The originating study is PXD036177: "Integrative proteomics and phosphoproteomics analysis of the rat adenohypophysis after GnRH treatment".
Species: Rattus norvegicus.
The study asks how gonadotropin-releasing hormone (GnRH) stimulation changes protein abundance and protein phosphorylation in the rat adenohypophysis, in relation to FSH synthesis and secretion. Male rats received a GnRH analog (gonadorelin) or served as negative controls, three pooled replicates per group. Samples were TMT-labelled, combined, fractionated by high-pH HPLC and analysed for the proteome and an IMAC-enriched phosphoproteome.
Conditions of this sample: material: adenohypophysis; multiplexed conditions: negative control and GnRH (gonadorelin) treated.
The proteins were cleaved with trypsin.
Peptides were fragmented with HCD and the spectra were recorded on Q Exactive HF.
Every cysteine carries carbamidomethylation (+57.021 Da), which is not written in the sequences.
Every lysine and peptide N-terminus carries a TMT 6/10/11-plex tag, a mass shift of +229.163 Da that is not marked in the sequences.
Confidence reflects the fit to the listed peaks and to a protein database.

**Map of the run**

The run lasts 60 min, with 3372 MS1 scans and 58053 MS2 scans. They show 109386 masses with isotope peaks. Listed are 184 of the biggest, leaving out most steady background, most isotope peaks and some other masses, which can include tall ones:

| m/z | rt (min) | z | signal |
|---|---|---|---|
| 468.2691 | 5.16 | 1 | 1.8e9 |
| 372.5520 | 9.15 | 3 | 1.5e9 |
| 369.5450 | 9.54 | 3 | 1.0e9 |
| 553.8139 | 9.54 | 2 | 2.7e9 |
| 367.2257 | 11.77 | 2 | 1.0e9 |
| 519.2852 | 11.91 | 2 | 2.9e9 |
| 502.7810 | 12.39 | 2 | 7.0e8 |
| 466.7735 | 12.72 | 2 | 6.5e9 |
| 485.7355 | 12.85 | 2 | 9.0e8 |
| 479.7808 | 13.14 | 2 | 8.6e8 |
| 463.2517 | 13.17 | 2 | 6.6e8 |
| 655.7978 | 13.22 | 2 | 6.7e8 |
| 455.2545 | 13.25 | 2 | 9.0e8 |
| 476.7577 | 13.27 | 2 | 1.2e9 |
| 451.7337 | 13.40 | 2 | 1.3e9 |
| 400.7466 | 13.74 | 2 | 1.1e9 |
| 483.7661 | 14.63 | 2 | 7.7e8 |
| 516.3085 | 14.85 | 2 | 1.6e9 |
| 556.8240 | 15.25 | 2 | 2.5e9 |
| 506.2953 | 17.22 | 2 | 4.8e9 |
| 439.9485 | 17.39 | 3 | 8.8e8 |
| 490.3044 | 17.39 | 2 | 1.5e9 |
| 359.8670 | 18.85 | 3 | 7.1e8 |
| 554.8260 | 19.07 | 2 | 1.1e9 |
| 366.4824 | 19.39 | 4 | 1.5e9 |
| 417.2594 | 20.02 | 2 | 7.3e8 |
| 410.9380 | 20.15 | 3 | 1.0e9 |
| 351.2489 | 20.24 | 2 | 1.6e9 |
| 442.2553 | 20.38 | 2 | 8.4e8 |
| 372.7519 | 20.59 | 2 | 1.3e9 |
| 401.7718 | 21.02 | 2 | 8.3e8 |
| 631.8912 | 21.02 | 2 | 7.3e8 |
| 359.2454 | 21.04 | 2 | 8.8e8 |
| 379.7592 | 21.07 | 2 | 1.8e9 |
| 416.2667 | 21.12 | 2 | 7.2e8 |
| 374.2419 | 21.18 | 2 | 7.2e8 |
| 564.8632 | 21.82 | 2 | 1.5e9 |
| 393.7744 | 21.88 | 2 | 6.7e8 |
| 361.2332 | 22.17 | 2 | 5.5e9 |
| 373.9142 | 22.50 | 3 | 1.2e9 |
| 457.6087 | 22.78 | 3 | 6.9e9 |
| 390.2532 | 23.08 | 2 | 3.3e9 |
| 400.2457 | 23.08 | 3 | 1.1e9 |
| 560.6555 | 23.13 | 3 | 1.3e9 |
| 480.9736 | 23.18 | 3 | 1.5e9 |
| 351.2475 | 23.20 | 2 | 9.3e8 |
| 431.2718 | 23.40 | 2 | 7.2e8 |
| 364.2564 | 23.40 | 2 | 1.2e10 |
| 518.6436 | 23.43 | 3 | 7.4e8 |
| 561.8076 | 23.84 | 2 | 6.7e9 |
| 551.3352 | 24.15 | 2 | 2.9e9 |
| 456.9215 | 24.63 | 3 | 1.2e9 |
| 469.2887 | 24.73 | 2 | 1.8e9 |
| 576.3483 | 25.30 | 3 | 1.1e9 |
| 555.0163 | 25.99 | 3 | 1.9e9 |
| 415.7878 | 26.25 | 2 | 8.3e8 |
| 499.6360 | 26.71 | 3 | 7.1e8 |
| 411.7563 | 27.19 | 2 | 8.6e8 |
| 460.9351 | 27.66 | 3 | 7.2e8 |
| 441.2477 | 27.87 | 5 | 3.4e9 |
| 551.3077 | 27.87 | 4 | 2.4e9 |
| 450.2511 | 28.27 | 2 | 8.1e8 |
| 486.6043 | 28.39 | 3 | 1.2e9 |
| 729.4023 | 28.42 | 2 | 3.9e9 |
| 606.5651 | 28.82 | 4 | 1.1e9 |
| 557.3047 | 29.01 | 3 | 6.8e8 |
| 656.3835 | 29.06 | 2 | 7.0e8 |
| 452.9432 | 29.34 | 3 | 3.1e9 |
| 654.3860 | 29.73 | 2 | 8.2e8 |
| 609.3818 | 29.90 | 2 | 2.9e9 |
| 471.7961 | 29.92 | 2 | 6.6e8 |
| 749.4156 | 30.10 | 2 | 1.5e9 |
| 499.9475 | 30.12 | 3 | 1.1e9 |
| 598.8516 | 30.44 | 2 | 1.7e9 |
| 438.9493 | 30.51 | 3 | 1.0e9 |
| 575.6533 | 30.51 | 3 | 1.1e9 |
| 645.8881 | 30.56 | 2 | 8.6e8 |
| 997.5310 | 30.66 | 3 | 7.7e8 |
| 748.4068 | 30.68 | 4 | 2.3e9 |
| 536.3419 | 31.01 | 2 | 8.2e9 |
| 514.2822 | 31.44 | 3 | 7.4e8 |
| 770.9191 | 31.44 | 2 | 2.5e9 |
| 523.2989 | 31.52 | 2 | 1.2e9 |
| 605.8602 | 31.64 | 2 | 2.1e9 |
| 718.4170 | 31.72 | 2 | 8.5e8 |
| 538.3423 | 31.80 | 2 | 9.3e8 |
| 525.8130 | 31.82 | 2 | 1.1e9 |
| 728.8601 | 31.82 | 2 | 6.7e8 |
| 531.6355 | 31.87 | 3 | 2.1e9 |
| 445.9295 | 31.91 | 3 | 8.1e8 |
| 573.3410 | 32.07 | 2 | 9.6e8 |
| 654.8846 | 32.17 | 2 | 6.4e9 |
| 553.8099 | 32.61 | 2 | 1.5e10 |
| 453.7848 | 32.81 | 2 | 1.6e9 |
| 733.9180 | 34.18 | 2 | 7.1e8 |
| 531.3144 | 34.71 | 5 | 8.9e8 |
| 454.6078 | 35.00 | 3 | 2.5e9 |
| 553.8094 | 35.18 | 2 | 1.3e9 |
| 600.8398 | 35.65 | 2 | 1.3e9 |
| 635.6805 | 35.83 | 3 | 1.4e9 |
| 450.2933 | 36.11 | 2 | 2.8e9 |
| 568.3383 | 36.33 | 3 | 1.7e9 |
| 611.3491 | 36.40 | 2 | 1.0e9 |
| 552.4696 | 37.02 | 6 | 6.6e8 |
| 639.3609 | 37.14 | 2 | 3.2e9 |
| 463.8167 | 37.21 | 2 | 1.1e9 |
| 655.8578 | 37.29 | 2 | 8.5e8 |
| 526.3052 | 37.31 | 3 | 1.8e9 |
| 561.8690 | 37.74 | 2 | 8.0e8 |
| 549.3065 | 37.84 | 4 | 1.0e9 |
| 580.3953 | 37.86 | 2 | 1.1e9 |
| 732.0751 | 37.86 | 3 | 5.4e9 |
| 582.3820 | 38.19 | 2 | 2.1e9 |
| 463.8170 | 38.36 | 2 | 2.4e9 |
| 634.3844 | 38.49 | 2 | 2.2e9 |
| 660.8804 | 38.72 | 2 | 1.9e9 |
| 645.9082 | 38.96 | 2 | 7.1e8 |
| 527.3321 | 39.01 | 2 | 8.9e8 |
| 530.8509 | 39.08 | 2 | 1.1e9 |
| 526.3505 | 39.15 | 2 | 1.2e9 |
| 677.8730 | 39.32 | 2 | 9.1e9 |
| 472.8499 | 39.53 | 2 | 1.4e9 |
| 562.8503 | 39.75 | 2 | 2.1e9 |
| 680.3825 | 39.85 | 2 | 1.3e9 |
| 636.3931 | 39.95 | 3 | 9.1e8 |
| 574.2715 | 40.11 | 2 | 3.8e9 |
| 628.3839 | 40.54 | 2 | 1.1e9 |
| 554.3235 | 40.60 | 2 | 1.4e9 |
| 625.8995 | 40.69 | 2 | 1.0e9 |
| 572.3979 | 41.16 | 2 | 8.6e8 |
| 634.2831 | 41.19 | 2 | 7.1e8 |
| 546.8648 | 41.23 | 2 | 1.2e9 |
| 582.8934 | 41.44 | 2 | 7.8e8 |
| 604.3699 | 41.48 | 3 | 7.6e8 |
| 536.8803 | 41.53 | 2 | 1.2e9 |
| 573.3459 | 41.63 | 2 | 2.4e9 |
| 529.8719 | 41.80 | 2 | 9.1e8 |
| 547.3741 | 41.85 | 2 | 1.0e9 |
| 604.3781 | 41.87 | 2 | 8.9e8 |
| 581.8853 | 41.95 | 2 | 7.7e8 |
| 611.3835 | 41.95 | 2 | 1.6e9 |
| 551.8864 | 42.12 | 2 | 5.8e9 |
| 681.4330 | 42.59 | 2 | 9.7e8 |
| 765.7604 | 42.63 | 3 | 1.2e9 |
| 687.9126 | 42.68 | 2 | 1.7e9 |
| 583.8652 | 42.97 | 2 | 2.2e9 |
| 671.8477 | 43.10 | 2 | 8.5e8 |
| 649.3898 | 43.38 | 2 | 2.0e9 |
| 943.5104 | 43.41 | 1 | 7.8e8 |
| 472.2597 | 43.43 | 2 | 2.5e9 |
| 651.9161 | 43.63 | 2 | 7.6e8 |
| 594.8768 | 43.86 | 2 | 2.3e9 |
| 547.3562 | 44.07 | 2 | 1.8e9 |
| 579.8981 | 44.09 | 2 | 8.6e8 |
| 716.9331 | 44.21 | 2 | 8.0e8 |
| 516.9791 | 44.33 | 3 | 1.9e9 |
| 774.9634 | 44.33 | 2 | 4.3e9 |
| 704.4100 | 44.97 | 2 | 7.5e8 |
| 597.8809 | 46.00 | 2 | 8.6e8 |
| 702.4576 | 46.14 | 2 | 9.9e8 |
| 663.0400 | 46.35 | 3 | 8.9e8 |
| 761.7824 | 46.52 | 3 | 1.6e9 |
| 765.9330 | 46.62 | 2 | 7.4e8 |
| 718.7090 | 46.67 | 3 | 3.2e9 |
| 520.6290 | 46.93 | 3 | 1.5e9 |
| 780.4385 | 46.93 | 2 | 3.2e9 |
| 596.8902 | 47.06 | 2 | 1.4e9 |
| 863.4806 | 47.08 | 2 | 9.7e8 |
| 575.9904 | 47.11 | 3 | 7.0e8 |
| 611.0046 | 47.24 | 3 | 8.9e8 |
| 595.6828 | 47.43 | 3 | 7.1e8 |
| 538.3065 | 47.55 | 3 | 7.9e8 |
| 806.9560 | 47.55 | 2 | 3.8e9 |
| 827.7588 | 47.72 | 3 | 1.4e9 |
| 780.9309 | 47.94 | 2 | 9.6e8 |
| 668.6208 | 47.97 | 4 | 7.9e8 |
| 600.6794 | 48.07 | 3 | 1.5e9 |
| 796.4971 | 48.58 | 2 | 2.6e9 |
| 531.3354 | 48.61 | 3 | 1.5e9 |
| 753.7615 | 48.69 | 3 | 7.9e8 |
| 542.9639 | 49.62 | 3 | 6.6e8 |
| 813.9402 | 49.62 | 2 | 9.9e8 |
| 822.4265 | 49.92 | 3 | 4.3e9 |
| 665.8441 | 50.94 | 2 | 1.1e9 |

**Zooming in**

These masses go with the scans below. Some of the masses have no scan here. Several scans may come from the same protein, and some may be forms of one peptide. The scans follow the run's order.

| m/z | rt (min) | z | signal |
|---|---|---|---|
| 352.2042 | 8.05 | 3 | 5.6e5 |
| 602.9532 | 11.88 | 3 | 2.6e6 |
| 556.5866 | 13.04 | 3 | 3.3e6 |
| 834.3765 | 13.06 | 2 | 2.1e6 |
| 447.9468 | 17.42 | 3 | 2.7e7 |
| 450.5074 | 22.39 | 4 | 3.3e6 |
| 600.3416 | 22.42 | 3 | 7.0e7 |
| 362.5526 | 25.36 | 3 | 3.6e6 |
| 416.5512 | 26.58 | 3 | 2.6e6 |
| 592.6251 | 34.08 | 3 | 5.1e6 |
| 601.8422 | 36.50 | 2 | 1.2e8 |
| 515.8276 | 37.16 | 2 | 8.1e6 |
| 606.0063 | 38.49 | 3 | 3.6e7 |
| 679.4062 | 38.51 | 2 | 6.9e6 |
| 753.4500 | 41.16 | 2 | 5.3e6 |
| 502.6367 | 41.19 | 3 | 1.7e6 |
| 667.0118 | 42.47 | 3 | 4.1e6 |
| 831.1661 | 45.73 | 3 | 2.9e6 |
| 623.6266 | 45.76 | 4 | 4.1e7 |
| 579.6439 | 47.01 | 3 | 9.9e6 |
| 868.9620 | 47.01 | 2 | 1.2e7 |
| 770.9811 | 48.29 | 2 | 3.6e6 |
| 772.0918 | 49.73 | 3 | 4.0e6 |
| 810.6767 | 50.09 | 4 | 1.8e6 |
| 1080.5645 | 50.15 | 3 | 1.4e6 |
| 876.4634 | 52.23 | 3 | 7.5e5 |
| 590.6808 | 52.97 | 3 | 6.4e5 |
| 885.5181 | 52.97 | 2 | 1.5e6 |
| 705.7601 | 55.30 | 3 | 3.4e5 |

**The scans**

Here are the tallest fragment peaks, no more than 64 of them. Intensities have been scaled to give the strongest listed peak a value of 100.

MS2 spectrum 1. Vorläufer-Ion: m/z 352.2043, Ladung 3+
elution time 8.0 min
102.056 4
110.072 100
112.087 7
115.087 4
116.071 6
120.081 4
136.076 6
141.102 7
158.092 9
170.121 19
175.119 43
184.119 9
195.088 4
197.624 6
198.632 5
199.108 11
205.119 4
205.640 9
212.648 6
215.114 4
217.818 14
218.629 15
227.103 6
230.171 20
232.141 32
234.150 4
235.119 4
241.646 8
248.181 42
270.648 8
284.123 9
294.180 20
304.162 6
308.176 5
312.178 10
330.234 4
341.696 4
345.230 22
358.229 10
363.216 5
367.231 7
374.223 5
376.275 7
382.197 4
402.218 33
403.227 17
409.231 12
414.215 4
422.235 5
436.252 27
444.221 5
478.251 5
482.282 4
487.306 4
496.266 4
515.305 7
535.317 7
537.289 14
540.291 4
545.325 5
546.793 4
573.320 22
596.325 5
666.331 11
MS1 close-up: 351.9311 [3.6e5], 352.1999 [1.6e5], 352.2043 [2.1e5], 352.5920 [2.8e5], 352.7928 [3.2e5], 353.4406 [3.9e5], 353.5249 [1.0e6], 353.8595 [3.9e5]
Ion assignments: y1 175.119, y2 232.141, y4 482.282, y4(2+) 241.646, y6 596.325, b2 358.229, b5 573.320, y1-17 158.092, y2-17 215.114, b7-18(2+) 403.227, a2 330.234, a5 545.325, imm H 110.072, imm R-17 112.087, tag ion 230.171
Best match: GATGGHIGR, 0.99
From: Centrosomal protein 350 (Cep350, D3ZCA4)

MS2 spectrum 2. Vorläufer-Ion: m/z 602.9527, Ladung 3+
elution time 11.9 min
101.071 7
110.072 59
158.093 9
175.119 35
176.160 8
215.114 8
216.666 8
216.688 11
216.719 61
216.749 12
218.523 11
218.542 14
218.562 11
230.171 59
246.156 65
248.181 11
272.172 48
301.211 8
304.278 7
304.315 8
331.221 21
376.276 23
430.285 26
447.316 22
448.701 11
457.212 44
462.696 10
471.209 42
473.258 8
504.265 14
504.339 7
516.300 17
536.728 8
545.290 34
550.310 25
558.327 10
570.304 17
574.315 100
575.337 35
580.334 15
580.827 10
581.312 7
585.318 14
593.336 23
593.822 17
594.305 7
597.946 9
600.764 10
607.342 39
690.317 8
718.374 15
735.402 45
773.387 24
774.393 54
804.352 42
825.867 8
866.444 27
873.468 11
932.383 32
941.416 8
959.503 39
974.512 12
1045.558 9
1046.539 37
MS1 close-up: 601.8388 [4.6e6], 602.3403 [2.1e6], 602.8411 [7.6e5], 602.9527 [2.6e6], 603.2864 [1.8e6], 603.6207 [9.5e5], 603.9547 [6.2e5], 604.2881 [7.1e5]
Ion assignments: y1 376.276, y2 447.316, y3 607.342, y4 735.402, y5 866.444, b2 473.258, b4 690.317, b5 804.352, b6 941.416, b6(2+) 471.209, b7(2+) 536.728, b8(2+) 600.764, y2-17 430.285, y4-17 718.374, b6-17(2+) 462.696, imm Q 101.071, imm H 110.072, tag ion 230.171
Best match: NEGCNHMQCAK, 0.99
From: Ankyrin repeat and IBR domain-containing protein 1 (Ankib1, D4A731)

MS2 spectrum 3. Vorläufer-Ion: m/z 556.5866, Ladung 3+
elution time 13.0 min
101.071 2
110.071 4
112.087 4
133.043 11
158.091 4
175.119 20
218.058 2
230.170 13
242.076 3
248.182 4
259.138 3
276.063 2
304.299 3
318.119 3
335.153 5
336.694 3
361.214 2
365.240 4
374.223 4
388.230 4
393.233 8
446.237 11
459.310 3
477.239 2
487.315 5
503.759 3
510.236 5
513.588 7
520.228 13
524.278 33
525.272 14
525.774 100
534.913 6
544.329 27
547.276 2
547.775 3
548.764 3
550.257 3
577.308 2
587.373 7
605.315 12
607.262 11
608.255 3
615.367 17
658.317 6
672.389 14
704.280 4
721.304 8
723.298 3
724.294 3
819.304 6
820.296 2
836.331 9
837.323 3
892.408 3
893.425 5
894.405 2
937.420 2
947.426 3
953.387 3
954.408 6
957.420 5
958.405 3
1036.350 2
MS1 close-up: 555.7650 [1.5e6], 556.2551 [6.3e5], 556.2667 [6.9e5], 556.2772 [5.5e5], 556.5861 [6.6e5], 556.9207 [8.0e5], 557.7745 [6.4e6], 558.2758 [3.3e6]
Ion assignments: y1 175.119, y2 335.153, y4 520.228, y5 607.262, y6 721.304, y7 836.331, b2 374.223, b4 544.329, b5 615.367, b6 672.389, y1-17 158.091, y2-17 318.119, y6-17 704.280, y7-17 819.304, y9-17 1036.350, a3 459.310, a5 587.373, imm Q 101.071, imm R-17 112.087, imm C(cam) 133.043, tag ion 230.170
Best match: GSLGAGCDNSGQCR, 0.99
From: Laminin subunit gamma 2 (Lamc2, F1LRH4)

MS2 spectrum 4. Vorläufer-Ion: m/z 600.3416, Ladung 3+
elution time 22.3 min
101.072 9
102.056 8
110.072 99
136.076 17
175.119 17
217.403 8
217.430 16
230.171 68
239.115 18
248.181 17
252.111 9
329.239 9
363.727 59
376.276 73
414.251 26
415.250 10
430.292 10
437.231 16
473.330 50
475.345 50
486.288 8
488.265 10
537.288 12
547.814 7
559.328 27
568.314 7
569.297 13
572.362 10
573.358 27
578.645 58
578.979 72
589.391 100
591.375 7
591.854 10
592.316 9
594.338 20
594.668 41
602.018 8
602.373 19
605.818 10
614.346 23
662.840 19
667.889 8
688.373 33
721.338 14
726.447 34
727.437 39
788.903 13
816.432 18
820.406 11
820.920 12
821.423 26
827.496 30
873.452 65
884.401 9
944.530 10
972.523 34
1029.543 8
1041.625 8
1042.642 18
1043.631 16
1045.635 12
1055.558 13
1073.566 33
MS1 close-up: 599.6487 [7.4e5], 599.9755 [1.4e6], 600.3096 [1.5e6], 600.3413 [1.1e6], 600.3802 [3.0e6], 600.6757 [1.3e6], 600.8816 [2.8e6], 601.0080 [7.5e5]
Ion assignments: y1 376.276, y2 475.345, y3 589.391, y4 726.447, y4(2+) 363.727, y5 827.496, y5(2+) 414.251, b3 559.328, b4 688.373, b5 816.432, b6 873.452, b7 972.523, b8 1073.566, b9(2+) 605.818, b10(2+) 662.840, y3-17 572.362, y8-17(2+) 547.814, b8-18 1055.558, a7 944.530, prec-18(3+) 594.338, prec-17(3+) 594.668, internal-TH 239.115, internal-HN 252.111, imm Q 101.072, imm E 102.056, imm H 110.072, tag ion 230.171
Best match: SLEEQGVTHNVK, 0.99
From: Negative regulator of ubiquitin-like proteins 1 (Nub1, A0ABK0LZ87)

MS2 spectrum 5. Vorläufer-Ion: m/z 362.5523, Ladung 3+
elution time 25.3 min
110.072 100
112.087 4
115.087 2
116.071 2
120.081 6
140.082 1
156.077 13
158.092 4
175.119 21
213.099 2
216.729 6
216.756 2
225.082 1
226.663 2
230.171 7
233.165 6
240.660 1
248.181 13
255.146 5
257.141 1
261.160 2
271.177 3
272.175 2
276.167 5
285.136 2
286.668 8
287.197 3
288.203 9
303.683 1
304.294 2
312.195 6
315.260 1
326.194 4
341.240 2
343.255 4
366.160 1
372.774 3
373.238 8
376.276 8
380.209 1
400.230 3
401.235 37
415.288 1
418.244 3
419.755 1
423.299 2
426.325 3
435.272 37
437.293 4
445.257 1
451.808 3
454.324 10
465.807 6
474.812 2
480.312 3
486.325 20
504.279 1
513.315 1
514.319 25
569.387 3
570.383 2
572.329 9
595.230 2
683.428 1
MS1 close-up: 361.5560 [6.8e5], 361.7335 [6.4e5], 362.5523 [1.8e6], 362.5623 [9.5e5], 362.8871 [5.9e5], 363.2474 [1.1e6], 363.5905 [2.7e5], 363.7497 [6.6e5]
Ion assignments: y1 175.119, y2 288.203, y3 435.272, y4 572.329, y4(2+) 286.668, y6(2+) 400.230, b2 401.235, b3 514.319, b4(2+) 326.194, y1-17 158.092, y2-17 271.177, y3-17 418.244, a2 373.238, a3 486.325, internal-FI-28 233.165, internal-HF-28 257.141, internal-FI 261.160, internal-HF 285.136, imm H 110.072, imm R-17 112.087, imm F 120.081, tag ion 230.171
Best match: GNLHFIR, 0.99
From: pantothenate kinase (Pank1, A0A8I5ZUU2)

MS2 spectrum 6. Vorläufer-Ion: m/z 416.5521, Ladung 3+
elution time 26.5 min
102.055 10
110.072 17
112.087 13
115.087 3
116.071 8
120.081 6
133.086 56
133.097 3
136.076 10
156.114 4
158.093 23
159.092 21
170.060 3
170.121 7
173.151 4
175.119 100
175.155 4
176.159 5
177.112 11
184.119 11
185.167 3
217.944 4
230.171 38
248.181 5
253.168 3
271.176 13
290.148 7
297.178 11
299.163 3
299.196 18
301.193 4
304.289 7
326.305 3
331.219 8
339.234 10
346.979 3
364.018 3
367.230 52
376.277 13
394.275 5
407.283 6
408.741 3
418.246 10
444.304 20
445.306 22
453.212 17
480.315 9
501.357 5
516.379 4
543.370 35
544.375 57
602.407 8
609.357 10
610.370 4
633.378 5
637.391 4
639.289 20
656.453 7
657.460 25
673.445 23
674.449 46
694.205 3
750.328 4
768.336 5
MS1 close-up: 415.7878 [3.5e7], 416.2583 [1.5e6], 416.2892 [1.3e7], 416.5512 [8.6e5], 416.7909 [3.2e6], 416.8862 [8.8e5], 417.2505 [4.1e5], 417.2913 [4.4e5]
Ion assignments: y1 175.119, y2 290.148, y3 453.212, y4 639.289, y5 768.336, b1 367.230, b1(2+) 184.119, b2 480.315, b3 609.357, y1-17 158.093, y5-18 750.328, a1 339.234, imm E 102.055, imm H 110.072, imm R-17 112.087, imm Y 136.076, imm W 159.092, tag ion 230.171
Best match: HLEWYDR, 0.99
From: U3 small nucleolar RNA-associated protein 15 homolog (Utp15, A2RRU3)

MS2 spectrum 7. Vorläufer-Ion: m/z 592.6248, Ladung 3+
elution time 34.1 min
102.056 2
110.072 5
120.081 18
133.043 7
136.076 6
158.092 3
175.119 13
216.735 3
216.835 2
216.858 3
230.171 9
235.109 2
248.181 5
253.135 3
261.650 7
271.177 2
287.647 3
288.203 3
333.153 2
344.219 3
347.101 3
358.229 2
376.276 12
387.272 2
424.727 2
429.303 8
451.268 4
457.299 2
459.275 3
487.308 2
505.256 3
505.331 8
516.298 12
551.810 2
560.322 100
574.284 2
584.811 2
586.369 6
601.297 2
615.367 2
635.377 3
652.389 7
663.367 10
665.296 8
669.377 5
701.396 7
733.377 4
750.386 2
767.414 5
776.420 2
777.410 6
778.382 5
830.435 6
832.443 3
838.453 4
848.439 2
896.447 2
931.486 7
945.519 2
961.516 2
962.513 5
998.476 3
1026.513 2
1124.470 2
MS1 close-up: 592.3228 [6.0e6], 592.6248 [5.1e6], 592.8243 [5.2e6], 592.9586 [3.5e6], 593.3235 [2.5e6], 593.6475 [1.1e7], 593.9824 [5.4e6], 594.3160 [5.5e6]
Ion assignments: y1 376.276, y3 652.389, y4 767.414, y5 838.453, y6 998.476, b1 358.229, b2 505.256, b3 665.296, b4 778.382, b7 1124.470, y2-18 487.308, y4-17 750.386, b3-64 601.297, imm E 102.056, imm F 120.081, imm C(cam) 133.043, tag ion 230.171
Best match: QM(ox)CICADFEK, 0.99
From: Aspartate--tRNA ligase, cytoplasmic (Dars1, P15178)

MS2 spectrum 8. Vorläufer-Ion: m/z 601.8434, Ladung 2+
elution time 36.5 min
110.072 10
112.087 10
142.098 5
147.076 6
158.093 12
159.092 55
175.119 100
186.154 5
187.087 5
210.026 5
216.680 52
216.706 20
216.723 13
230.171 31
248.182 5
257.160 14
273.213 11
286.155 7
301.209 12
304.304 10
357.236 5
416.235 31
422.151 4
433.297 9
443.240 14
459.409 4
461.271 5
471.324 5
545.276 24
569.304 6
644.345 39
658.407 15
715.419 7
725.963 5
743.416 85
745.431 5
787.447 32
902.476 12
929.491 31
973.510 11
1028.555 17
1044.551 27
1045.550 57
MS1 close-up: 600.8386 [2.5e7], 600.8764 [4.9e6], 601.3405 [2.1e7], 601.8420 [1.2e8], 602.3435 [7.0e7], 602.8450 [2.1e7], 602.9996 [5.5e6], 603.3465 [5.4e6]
Ion assignments: y1 175.119, y5 658.407, y6 787.447, y7 902.476, b1 301.209, b2 416.235, b3 545.276, b4 644.345, b5 743.416, b6 929.491, b7 1028.555, y1-17 158.093, y2-17 257.160, y3-17 443.240, a1 273.213, a5 715.419, internal-VW 286.155, imm R-17 112.087, imm W 159.092, tag ion 230.171
Best match: ADEVVWVR, 0.99
From: Aspartate--tRNA ligase, cytoplasmic (Dars1, P15178)

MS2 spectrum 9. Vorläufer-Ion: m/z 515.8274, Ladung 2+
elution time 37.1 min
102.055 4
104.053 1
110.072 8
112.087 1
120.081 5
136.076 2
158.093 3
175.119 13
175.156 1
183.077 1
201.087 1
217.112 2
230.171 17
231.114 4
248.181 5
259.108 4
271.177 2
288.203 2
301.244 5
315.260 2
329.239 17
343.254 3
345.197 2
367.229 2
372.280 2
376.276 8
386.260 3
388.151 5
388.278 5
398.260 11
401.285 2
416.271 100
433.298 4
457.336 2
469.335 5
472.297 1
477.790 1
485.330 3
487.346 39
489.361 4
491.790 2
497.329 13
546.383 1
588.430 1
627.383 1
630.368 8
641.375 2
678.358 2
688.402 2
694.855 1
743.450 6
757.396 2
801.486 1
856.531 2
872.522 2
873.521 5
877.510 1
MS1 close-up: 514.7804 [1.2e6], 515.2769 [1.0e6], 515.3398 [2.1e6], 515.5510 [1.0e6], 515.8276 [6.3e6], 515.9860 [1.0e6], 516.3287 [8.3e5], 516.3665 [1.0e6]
Ion assignments: y1 175.119, y2 288.203, y3 401.285, y6 688.402, b1 343.254, b2 472.297, b4 630.368, b5 743.450, b6 856.531, y1-17 158.093, y2-17 271.177, a1 315.260, imm E 102.055, imm R-17 112.087, tag ion 230.171
Best match: LEGTLLR, 0.50

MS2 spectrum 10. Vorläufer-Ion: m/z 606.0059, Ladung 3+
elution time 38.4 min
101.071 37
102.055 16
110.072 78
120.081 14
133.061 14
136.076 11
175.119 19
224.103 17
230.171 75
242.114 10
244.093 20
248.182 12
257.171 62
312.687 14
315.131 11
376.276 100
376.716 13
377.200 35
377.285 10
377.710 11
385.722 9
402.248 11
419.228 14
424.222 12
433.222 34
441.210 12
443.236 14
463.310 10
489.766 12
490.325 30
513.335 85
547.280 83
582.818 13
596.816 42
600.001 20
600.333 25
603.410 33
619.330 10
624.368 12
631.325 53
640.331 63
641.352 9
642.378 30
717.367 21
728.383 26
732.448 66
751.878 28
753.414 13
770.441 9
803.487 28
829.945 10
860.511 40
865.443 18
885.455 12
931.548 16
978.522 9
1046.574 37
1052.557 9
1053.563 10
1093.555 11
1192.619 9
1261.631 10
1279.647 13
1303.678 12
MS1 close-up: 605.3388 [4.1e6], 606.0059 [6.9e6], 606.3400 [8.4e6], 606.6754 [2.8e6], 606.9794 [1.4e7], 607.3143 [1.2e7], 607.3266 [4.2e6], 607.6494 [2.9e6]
Ion assignments: y1 376.276, y2 513.335, y2(2+) 257.171, y3 642.378, y4 770.441, y4(2+) 385.722, y5 885.455, y5(2+) 443.236, b2 490.325, b3 603.410, b4 732.448, b5 803.487, b6 860.511, b7 931.548, b8 1046.574, b10 1303.678, y3-18 624.368, y3-18(2+) 312.687, y4-17 753.414, y4-18(2+) 376.716, prec-18(3+) 600.001, prec-17(3+) 600.333, internal-DQ 244.093, internal-ADQ 315.131, imm Q 101.071, imm E 102.055, imm H 110.072, imm F 120.081, tag ion 230.171
Best match: FLLEAGADQEHK, 0.99
From: Ankyrin repeat domain-containing protein 17 (Ankrd17, A0A8I6AAR9)

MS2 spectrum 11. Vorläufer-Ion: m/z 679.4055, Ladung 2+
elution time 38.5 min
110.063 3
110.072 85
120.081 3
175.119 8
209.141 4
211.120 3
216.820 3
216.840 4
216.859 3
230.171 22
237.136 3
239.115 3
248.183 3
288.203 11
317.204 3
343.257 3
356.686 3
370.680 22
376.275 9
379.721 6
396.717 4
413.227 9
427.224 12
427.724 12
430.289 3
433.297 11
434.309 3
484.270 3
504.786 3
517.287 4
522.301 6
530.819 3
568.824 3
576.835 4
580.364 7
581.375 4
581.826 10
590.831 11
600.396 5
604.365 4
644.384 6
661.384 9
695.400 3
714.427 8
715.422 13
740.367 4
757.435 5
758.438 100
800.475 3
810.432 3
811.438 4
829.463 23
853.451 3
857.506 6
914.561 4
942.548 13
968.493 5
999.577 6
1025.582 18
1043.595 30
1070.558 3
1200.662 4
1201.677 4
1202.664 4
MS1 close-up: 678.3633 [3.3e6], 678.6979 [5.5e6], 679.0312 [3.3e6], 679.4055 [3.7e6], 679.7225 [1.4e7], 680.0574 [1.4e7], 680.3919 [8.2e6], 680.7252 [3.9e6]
Ion assignments: y1 175.119, y7 714.427, y8 829.463, b1 317.204, b2 430.289, b4 644.384, b6 800.475, y8-18 811.438, tag ion 230.171
Best match: SIVDVGLAQAR, 0.90
From: SPRY domain containing 3 (Spryd3, F1M7P8)
Further peaks fit a co-eluting peptide: IGSLDNITHVPGGGNK [z=3] - y1 376.275, b4 600.396, y4 604.365, y5 661.384, b5 715.422, y6 758.438, y7 857.506, b7 942.548, b8 1043.595

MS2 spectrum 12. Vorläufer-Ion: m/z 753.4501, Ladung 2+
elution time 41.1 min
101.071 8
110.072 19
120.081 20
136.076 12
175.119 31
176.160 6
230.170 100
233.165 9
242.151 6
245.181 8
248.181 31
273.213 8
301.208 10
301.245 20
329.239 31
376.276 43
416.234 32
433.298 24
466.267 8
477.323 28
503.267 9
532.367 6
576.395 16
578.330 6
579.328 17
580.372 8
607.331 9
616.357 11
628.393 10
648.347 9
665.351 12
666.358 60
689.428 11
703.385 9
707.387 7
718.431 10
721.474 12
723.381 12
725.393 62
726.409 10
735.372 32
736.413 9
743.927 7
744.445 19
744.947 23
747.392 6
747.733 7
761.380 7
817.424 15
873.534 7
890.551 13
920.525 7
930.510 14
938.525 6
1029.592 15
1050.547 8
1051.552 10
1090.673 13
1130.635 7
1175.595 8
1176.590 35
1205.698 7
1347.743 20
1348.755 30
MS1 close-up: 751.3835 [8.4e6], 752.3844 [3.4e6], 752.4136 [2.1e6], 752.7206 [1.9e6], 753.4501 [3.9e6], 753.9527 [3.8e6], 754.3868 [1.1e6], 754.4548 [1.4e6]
Ion assignments: y1 376.276, y2 477.323, y3 576.395, y6 890.551, y8 1090.673, y9 1205.698, b1 301.208, b2 416.234, b3 503.267, b4 616.357, b5 703.385, b6 817.424, b7 930.510, b8 1029.592, b9 1130.635, y6-17 873.534, a1 273.213, prec-18(2+) 744.445, prec-17(2+) 744.947, tag ion 230.170
Best match: ADSLSNLVTK, 0.99
From: Laminin subunit gamma 2 (Lamc2, F1LRH4)

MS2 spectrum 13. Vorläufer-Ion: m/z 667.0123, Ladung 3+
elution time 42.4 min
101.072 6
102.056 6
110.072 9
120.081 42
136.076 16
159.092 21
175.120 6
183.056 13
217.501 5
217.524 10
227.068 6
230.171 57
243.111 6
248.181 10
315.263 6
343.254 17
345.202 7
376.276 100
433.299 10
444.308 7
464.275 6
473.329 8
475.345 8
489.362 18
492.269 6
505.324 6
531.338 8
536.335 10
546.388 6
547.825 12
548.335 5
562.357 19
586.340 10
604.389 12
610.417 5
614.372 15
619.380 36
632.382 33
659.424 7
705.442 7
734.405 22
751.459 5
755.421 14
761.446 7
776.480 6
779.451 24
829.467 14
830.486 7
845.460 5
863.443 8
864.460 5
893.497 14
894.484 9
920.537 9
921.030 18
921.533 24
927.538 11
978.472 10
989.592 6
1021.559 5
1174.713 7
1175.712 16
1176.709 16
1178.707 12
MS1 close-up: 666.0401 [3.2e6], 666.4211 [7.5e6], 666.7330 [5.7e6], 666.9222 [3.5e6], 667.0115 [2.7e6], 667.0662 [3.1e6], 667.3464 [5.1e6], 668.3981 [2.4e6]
Ion assignments: y1 376.276, y2 562.357, y3 619.380, y4 734.405, y5 863.443, y6 978.472, b1 343.254, b2 444.308, b3 531.338, b4 632.382, b5 779.451, b6 893.497, b7 1021.559, b4-18 614.372, b5-18 761.446, a1 315.263, a4 604.389, a5 751.459, internal-NQ 243.111, imm Q 101.072, imm E 102.056, imm F 120.081, imm W 159.092, tag ion 230.171
Best match: ITSTFNQDEDGWK, 0.99
From: Laminin subunit gamma 2 (Lamc2, F1LRH4)

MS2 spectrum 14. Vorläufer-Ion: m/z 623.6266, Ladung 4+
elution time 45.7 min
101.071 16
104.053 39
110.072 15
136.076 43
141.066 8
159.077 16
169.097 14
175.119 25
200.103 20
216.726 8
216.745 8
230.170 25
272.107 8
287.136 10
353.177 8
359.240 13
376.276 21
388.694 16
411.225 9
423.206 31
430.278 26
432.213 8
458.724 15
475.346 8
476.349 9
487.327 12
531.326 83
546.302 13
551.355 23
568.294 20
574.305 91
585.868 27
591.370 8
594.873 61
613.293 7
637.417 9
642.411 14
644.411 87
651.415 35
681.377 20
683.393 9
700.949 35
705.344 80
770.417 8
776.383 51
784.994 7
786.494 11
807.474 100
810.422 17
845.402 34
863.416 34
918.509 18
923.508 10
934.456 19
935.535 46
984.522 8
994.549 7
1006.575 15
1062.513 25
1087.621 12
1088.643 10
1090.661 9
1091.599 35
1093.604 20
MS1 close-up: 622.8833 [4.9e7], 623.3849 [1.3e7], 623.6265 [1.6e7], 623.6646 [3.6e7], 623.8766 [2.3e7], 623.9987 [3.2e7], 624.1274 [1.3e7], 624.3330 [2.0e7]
Ion assignments: y1 175.119, y5 568.294, y6 681.377, y7 810.422, y8 923.508, y9 994.549, y10 1091.599, y10(2+) 546.302, b5(2+) 487.327, b6(2+) 551.355, b7(2+) 594.873, b8(2+) 651.415, b9(2+) 700.949, b11(2+) 784.994, b17(2+) 1090.661, b7-18(2+) 585.868, b8-18(2+) 642.411, internal-PALE 411.225, imm Q 101.071, imm H 110.072, tag ion 230.170
Best match: KISSVQSIVPALEIANAHR, 0.99
From: 60 kDa heat shock protein, mitochondrial (Hspd1, P63039)
Further peaks fit a co-eluting peptide: ASGEMASAQYITAALR [z=3] - y3 359.240, y4 430.278, y5 531.326, b4 574.305, y6 644.411, b5 705.344, b6 776.383, y7 807.474, b7 863.416, b8 934.456, y8 935.535, y9 1006.575, b9 1062.513, y10 1093.604

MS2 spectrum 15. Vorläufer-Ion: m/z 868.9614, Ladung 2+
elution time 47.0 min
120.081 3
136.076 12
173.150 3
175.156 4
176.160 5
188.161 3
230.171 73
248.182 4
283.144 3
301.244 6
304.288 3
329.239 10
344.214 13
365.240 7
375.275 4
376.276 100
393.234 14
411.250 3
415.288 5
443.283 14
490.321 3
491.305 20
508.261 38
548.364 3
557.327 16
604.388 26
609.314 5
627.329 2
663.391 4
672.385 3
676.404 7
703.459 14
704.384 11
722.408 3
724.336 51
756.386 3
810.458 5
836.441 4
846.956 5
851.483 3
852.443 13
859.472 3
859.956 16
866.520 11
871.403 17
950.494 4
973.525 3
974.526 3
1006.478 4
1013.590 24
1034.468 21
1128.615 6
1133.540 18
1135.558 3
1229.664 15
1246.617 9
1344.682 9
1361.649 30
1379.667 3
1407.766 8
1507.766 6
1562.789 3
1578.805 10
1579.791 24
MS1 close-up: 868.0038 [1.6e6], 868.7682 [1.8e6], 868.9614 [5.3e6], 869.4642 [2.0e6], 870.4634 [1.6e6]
Ion assignments: y1 376.276, y2 491.305, y3 604.388, y4 703.459, y5 866.520, y6 1013.590, y7 1128.615, y8 1229.664, y9 1344.682, b1 393.234, b2 508.261, b3 609.314, b4 724.336, b5 871.403, b6 1034.468, b7 1133.540, b8 1246.617, b9 1361.649, a1 365.240, a6 1006.478, prec-18(2+) 859.956, imm F 120.081, imm Y 136.076, tag ion 230.171
Best match: YDTDFYVLDK, 0.99
From: Aspartate--tRNA ligase, cytoplasmic (Dars1, P15178)

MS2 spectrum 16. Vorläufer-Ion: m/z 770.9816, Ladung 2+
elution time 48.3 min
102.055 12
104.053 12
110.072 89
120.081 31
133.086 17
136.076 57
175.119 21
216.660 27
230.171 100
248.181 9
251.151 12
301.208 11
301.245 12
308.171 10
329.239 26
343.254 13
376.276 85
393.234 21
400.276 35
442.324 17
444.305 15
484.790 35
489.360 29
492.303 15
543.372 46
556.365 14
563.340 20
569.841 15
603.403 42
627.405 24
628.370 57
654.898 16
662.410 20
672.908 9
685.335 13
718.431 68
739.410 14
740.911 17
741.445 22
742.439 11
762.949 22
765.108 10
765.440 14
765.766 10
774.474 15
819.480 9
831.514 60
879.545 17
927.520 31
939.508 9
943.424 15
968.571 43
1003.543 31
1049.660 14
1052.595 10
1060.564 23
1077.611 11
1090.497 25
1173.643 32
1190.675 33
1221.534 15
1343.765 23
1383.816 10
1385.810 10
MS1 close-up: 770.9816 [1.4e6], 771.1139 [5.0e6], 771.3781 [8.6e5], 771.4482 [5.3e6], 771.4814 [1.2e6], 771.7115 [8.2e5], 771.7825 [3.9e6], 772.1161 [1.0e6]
Ion assignments: y1 376.276, y2 489.360, y5 879.545, y7 1049.660, b1 393.234, b2 492.303, b3 563.340, b4 662.410, b6 939.508, b7 1052.595, imm Y 136.076, tag ion 230.171
Best match: YVAVYNLIK, 0.99
From: Ubiquitin carboxyl-terminal hydrolase 8 (Usp8, D3ZN39)
Further peaks fit a co-eluting peptide: AVPMIEGYMFEEHEMIR [z=3] - y1 175.119, b2 400.276, b4 628.370, b7 927.520, y7 943.424, y8 1090.497, y9 1221.534

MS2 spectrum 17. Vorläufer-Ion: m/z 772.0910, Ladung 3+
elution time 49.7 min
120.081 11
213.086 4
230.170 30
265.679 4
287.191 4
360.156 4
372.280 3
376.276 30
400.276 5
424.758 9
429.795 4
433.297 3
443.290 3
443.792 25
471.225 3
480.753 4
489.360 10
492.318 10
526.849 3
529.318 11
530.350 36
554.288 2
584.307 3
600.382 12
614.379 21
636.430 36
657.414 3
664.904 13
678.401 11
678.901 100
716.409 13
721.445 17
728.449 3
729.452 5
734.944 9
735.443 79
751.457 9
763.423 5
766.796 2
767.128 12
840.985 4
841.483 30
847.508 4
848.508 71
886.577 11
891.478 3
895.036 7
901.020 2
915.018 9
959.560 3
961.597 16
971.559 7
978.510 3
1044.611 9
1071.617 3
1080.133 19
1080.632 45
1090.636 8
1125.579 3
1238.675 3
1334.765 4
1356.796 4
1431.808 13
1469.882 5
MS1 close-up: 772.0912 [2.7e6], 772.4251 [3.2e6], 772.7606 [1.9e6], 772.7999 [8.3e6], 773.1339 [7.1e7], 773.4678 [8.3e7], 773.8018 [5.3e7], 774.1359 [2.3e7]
Ion assignments: y1 376.276, y2 433.297, y3 530.350, y3(2+) 265.679, b4 763.423, b5 891.478, b6 978.510, b7 1125.579, imm F 120.081, tag ion 230.170
Best match: EYLQQSFIDFGNIPGK, 0.90
From: NIPA-like domain containing 2 (Nipal2, D3ZKE2)

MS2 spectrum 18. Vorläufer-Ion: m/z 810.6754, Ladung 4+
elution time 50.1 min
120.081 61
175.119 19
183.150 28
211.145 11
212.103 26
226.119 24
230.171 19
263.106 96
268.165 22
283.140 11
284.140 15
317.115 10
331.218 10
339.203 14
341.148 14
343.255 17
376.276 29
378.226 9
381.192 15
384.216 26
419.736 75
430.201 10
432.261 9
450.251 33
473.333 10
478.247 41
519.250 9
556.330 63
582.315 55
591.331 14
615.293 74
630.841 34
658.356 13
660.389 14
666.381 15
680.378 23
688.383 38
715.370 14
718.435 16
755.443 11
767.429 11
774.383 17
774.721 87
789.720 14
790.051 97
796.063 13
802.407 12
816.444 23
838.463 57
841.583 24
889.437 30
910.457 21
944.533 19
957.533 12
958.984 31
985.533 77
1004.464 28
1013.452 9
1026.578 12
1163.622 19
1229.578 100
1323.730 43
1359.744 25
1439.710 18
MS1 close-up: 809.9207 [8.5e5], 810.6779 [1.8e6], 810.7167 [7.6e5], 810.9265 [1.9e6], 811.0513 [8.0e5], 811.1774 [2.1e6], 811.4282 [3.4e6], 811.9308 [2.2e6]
Ion assignments: y1 175.119, y4 432.261, y6 658.356, y7 715.370, y8 802.407, y9 889.437, y10 1004.464, y12 1229.578, y12(2+) 615.293, y14 1439.710, y17(2+) 910.457, y18(2+) 958.984, b1 331.218, b3 556.330, b5 767.429, b6 838.463, b7 985.533, b11 1323.730, a7 957.533, internal-GAP 226.119, internal-PLG 268.165, internal-PNA 283.140, internal-IPQ 339.203, internal-PQD 341.148, internal-PPW 381.192, internal-PPPW 478.247, internal-PPWPI 591.331, internal-PPPWPI 688.383, imm F 120.081, tag ion 230.171
Best match: TPQPNAFPLGAPPPWPIPQDSSGPELGSR, 0.99
From: Golgi reassembly-stacking protein 1 (Gorasp1, O35254)

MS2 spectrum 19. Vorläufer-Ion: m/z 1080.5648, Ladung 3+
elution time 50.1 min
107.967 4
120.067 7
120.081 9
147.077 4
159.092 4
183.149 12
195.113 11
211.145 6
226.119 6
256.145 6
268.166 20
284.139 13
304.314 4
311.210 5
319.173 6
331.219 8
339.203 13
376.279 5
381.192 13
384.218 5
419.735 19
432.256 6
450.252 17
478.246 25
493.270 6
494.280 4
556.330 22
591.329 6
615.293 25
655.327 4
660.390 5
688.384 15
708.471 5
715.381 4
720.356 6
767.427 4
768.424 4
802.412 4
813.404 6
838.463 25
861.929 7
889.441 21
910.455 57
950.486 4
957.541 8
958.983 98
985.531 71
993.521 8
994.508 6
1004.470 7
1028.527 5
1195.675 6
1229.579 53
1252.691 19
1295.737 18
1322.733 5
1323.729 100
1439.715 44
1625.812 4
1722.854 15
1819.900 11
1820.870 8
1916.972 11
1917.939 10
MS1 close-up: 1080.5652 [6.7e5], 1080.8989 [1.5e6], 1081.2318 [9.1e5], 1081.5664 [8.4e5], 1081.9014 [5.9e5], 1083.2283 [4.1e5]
Same neutral mass as scan 18, in a different charge state and at about the same time. Shared peaks include scan 18's y8, y9, y10, y12, y12(2+), y14, y17(2+) and y18(2+).
Ion assignments: y3 319.173, y4 432.256, y7 715.381, y8 802.412, y9 889.441, y10 1004.470, y12 1229.579, y12(2+) 615.293, y14 1439.715, y14(2+) 720.356, y15 1625.812, y15(2+) 813.404, y16 1722.854, y16(2+) 861.929, y17 1819.900, y17(2+) 910.455, y18 1916.972, y18(2+) 958.983, y19(2+) 994.508, b1 331.219, b3 556.330, b5 767.427, b6 838.463, b7 985.531, b9 1195.675, b10 1252.691, b11 1323.729, a7 957.541, a11 1295.737, internal-PL-28 183.149, internal-PP 195.113, internal-PL 211.145, internal-PQ 226.119, internal-PW-28 256.145, internal-PLG 268.166, internal-PW 284.139, internal-IPQ 339.203, internal-PPW 381.192, internal-PPPW 478.246, internal-PWPI 494.280, internal-PPWPI 591.329, internal-PPPWPI 688.384, imm F 120.081, imm W 159.092
Best match: TPQPNAFPLGAPPPWPIPQDSSGPELGSR, 0.99
From: Golgi reassembly-stacking protein 1 (Gorasp1, O35254)

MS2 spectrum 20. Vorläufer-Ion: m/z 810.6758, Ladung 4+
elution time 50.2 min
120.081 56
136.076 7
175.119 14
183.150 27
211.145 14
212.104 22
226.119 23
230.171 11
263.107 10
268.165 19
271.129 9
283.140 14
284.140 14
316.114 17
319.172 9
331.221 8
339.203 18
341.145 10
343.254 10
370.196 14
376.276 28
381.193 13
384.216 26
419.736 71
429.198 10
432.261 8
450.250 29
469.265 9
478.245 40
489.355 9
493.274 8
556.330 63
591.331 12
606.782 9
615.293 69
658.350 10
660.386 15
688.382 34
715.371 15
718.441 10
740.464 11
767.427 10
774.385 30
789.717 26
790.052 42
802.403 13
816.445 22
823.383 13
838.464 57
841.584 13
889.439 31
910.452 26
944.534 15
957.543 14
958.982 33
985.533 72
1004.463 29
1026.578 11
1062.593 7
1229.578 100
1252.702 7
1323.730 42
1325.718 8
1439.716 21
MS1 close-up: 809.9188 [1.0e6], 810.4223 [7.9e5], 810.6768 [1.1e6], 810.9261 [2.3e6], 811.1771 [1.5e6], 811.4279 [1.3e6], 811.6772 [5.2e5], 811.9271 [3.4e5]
The same neutral mass as scan 19, in a different charge state and at about the same time. Shared peaks include that scan's y8, y9, y10, y12, y12(2+), y14, y17(2+) and y18(2+).
Ion assignments: y1 175.119, y3 319.172, y4 432.261, y6 658.350, y7 715.371, y8 802.403, y9 889.439, y10 1004.463, y12 1229.578, y12(2+) 615.293, y14 1439.716, y17(2+) 910.452, y18(2+) 958.982, b1 331.221, b3 556.330, b5 767.427, b6 838.464, b7 985.533, b10 1252.702, b11 1323.730, y12-17(2+) 606.782, a7 957.543, internal-PL-28 183.150, internal-PL 211.145, internal-PN 212.104, internal-PQ 226.119, internal-PLG 268.165, internal-PNA 283.140, internal-PW 284.140, internal-IPQ 339.203, internal-PQD 341.145, internal-PPW 381.193, internal-PPPW 478.245, internal-PPWPI 591.331, internal-PPPWPI 688.382, imm F 120.081, tag ion 230.171
Best match: TPQPNAFPLGAPPPWPIPQDSSGPELGSR, 0.99
From: Golgi reassembly-stacking protein 1 (Gorasp1, O35254)

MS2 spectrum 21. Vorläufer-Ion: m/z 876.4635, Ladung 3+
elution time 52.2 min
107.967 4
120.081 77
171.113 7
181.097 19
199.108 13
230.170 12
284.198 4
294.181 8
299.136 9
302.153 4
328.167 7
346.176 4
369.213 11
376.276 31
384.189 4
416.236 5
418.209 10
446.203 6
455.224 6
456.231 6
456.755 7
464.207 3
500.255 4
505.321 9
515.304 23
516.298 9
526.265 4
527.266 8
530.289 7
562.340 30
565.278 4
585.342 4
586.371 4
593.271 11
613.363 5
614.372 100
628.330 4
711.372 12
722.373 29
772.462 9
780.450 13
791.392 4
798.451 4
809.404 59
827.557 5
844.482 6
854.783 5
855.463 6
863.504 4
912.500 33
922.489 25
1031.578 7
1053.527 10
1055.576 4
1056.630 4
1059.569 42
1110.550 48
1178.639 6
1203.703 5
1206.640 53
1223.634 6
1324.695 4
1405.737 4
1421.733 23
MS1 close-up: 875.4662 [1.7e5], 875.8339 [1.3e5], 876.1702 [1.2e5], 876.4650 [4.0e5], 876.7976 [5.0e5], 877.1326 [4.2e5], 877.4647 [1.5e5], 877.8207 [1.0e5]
Ion assignments: y1 376.276, y2 505.321, y3 562.340, y4 722.373, y5 809.404, y6 922.489, y7 1053.527, y7(2+) 527.266, y8 1110.550, y9 1223.634, y10 1324.695, y11 1421.733, y11(2+) 711.372, b2 416.236, b3 515.304, b4 614.372, b6 798.451, b8 912.500, b9 1059.569, b10 1206.640, y5-18 791.392, b6-18 780.450, a9 1031.578, a10 1178.639, internal-AV 171.113, internal-PT-18 181.097, internal-PT 199.108, internal-PSGG 299.136, internal-IGM 302.153, internal-FPT-18 328.167, internal-FPT 346.176, internal-PTIG 369.213, internal-PSGGF 446.203, internal-PTIGM 500.255, internal-PSGGFF 593.271, imm F 120.081, tag ion 230.170
Best match: DAVVPSGGFFPTIGMLSCGEK, 0.99
From: SPRY domain containing 3 (Spryd3, F1M7P8)

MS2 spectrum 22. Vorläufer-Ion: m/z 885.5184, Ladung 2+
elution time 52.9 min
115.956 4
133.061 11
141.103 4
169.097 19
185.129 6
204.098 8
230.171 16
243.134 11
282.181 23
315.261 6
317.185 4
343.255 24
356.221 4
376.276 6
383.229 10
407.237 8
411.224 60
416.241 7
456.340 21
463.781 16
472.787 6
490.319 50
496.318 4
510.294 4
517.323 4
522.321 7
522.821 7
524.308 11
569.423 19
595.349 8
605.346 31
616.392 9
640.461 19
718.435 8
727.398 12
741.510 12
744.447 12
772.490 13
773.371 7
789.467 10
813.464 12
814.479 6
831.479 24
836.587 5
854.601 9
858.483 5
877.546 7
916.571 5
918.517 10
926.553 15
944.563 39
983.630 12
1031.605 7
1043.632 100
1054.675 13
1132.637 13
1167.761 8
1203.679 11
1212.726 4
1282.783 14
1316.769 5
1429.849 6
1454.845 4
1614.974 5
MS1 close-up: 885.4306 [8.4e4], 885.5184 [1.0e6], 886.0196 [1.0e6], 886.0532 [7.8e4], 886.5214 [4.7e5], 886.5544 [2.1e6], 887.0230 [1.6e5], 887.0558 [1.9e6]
Ion assignments: y1 133.061, y2 204.098, y3 317.185, y7 727.398, b1 343.255, b3 517.323, b4 616.392, b5 744.447, b6 831.479, b7 944.563, b8 1043.632, b6-18 813.464, b7-18 926.553, a1 315.261, a7 916.571, internal-PAL 282.181, internal-LEI 356.221, internal-PALE 411.224, internal-PALEI 524.308, internal-PALEIA 595.349, tag ion 230.171
Best match: ISSVQSIVPALEIAN, 0.99
From: 60 kDa heat shock protein, mitochondrial (Hspd1, P63039)

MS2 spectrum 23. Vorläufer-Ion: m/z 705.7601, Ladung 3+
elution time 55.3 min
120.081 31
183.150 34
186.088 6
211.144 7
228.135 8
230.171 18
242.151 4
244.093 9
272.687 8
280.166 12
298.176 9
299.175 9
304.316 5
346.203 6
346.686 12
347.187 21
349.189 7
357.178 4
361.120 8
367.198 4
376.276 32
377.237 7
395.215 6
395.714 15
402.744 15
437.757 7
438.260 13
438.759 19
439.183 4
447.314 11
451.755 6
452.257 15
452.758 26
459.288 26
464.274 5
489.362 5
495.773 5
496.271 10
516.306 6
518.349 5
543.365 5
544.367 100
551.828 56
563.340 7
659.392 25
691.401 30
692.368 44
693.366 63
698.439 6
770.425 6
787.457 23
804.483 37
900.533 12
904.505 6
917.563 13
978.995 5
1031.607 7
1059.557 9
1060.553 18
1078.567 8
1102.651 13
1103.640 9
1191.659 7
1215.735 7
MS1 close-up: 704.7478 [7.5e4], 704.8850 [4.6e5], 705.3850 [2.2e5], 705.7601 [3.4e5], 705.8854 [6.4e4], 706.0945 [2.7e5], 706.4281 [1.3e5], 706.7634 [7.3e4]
Ion assignments: y1 376.276, y2 447.314, y3 544.367, y3(2+) 272.687, y4 659.392, y5 787.457, y6 900.533, b2 464.274, b3 563.340, b4 691.401, b5 804.483, b6 917.563, b7 1031.607, b8 1102.651, b9 1215.735, y5-17 770.425, internal-AVQ 299.175, internal-IQD 357.178, tag ion 230.171
Best match: YAVQLINALIQDPAK, 0.99
From: a variant or close relative of Ankyrin repeat domain-containing protein 17 (Ankrd17, A0A8I6AAR9)

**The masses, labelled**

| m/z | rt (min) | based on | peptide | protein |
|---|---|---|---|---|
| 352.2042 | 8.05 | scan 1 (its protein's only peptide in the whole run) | GATGGHIGR | Cep350 (rests on one peptide) |
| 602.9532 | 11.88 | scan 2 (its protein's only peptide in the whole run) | NEGCNHMQCAK | Ankib1 (rests on one peptide) |
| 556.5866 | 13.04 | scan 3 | GSLGAGCDNSGQCR | Lamc2 |
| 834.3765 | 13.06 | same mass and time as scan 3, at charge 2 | GSLGAGCDNSGQCR | Lamc2 |
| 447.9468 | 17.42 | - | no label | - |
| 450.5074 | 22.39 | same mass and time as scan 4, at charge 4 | SLEEQGVTHNVK | Nub1 |
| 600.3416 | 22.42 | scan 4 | SLEEQGVTHNVK | Nub1 |
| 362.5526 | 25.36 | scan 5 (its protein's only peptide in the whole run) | GNLHFIR | Pank1 (rests on one peptide) |
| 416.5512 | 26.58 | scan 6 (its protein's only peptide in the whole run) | HLEWYDR | Utp15 (rests on one peptide) |
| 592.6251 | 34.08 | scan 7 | QM(ox)CICADFEK | Dars1 |
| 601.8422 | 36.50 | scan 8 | ADEVVWVR | Dars1 |
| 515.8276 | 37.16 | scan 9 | LEGTLLR (uncertain) | - |
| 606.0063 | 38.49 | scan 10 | FLLEAGADQEHK | Ankrd17 |
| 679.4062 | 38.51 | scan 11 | SIVDVGLAQAR | Spryd3 |
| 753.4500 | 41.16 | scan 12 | ADSLSNLVTK | Lamc2 |
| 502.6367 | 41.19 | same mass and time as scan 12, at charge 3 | ADSLSNLVTK | Lamc2 |
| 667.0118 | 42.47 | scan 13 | ITSTFNQDEDGWK | Lamc2 |
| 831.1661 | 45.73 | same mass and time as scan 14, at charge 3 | KISSVQSIVPALEIANAHR | Hspd1 |
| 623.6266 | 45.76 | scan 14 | KISSVQSIVPALEIANAHR | Hspd1 |
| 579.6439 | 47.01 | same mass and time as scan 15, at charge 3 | YDTDFYVLDK | Dars1 |
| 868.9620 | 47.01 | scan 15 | YDTDFYVLDK | Dars1 |
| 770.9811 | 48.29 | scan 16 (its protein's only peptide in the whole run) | YVAVYNLIK | Usp8 (rests on one peptide) |
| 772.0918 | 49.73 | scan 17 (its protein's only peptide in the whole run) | EYLQQSFIDFGNIPGK | Nipal2 (rests on one peptide) |
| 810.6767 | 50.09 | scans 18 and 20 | TPQPNAFPLGAPPPWPIPQDSSGPELGSR | Gorasp1 |
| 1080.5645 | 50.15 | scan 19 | TPQPNAFPLGAPPPWPIPQDSSGPELGSR | Gorasp1 |
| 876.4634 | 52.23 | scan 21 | DAVVPSGGFFPTIGMLSCGEK | Spryd3 |
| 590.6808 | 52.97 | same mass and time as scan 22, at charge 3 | ISSVQSIVPALEIAN | Hspd1 |
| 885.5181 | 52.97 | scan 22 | ISSVQSIVPALEIAN | Hspd1 |
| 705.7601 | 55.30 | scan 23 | YAVQLINALIQDPAK | a variant or close relative of Ankrd17 |

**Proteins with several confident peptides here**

- Scans 3, 12 and 13: 3 peptides of Laminin subunit gamma 2 (Lamc2, F1LRH4). These scans cover residues 147-160, 264-276 and 934-943 of its 1249 residues.
- Scans 7, 8 and 15: 3 peptides of Aspartate--tRNA ligase, cytoplasmic (Dars1, P15178). These scans cover residues 56-63, 255-264 and 384-393 of its 501 residues.
- Scans 10 and 23: 2 peptides of Ankyrin repeat domain-containing protein 17 (Ankrd17, A0A8I6AAR9) or of its close relatives.
- Scans 11 and 21: 2 peptides of SPRY domain containing 3 (Spryd3, F1M7P8). These scans cover residues 241-251 and 412-432 of its 442 residues.
- Scans 14 and 22: 2 peptides of 60 kDa heat shock protein, mitochondrial (Hspd1, P63039). These scans cover residues 250-268 of its 573 residues.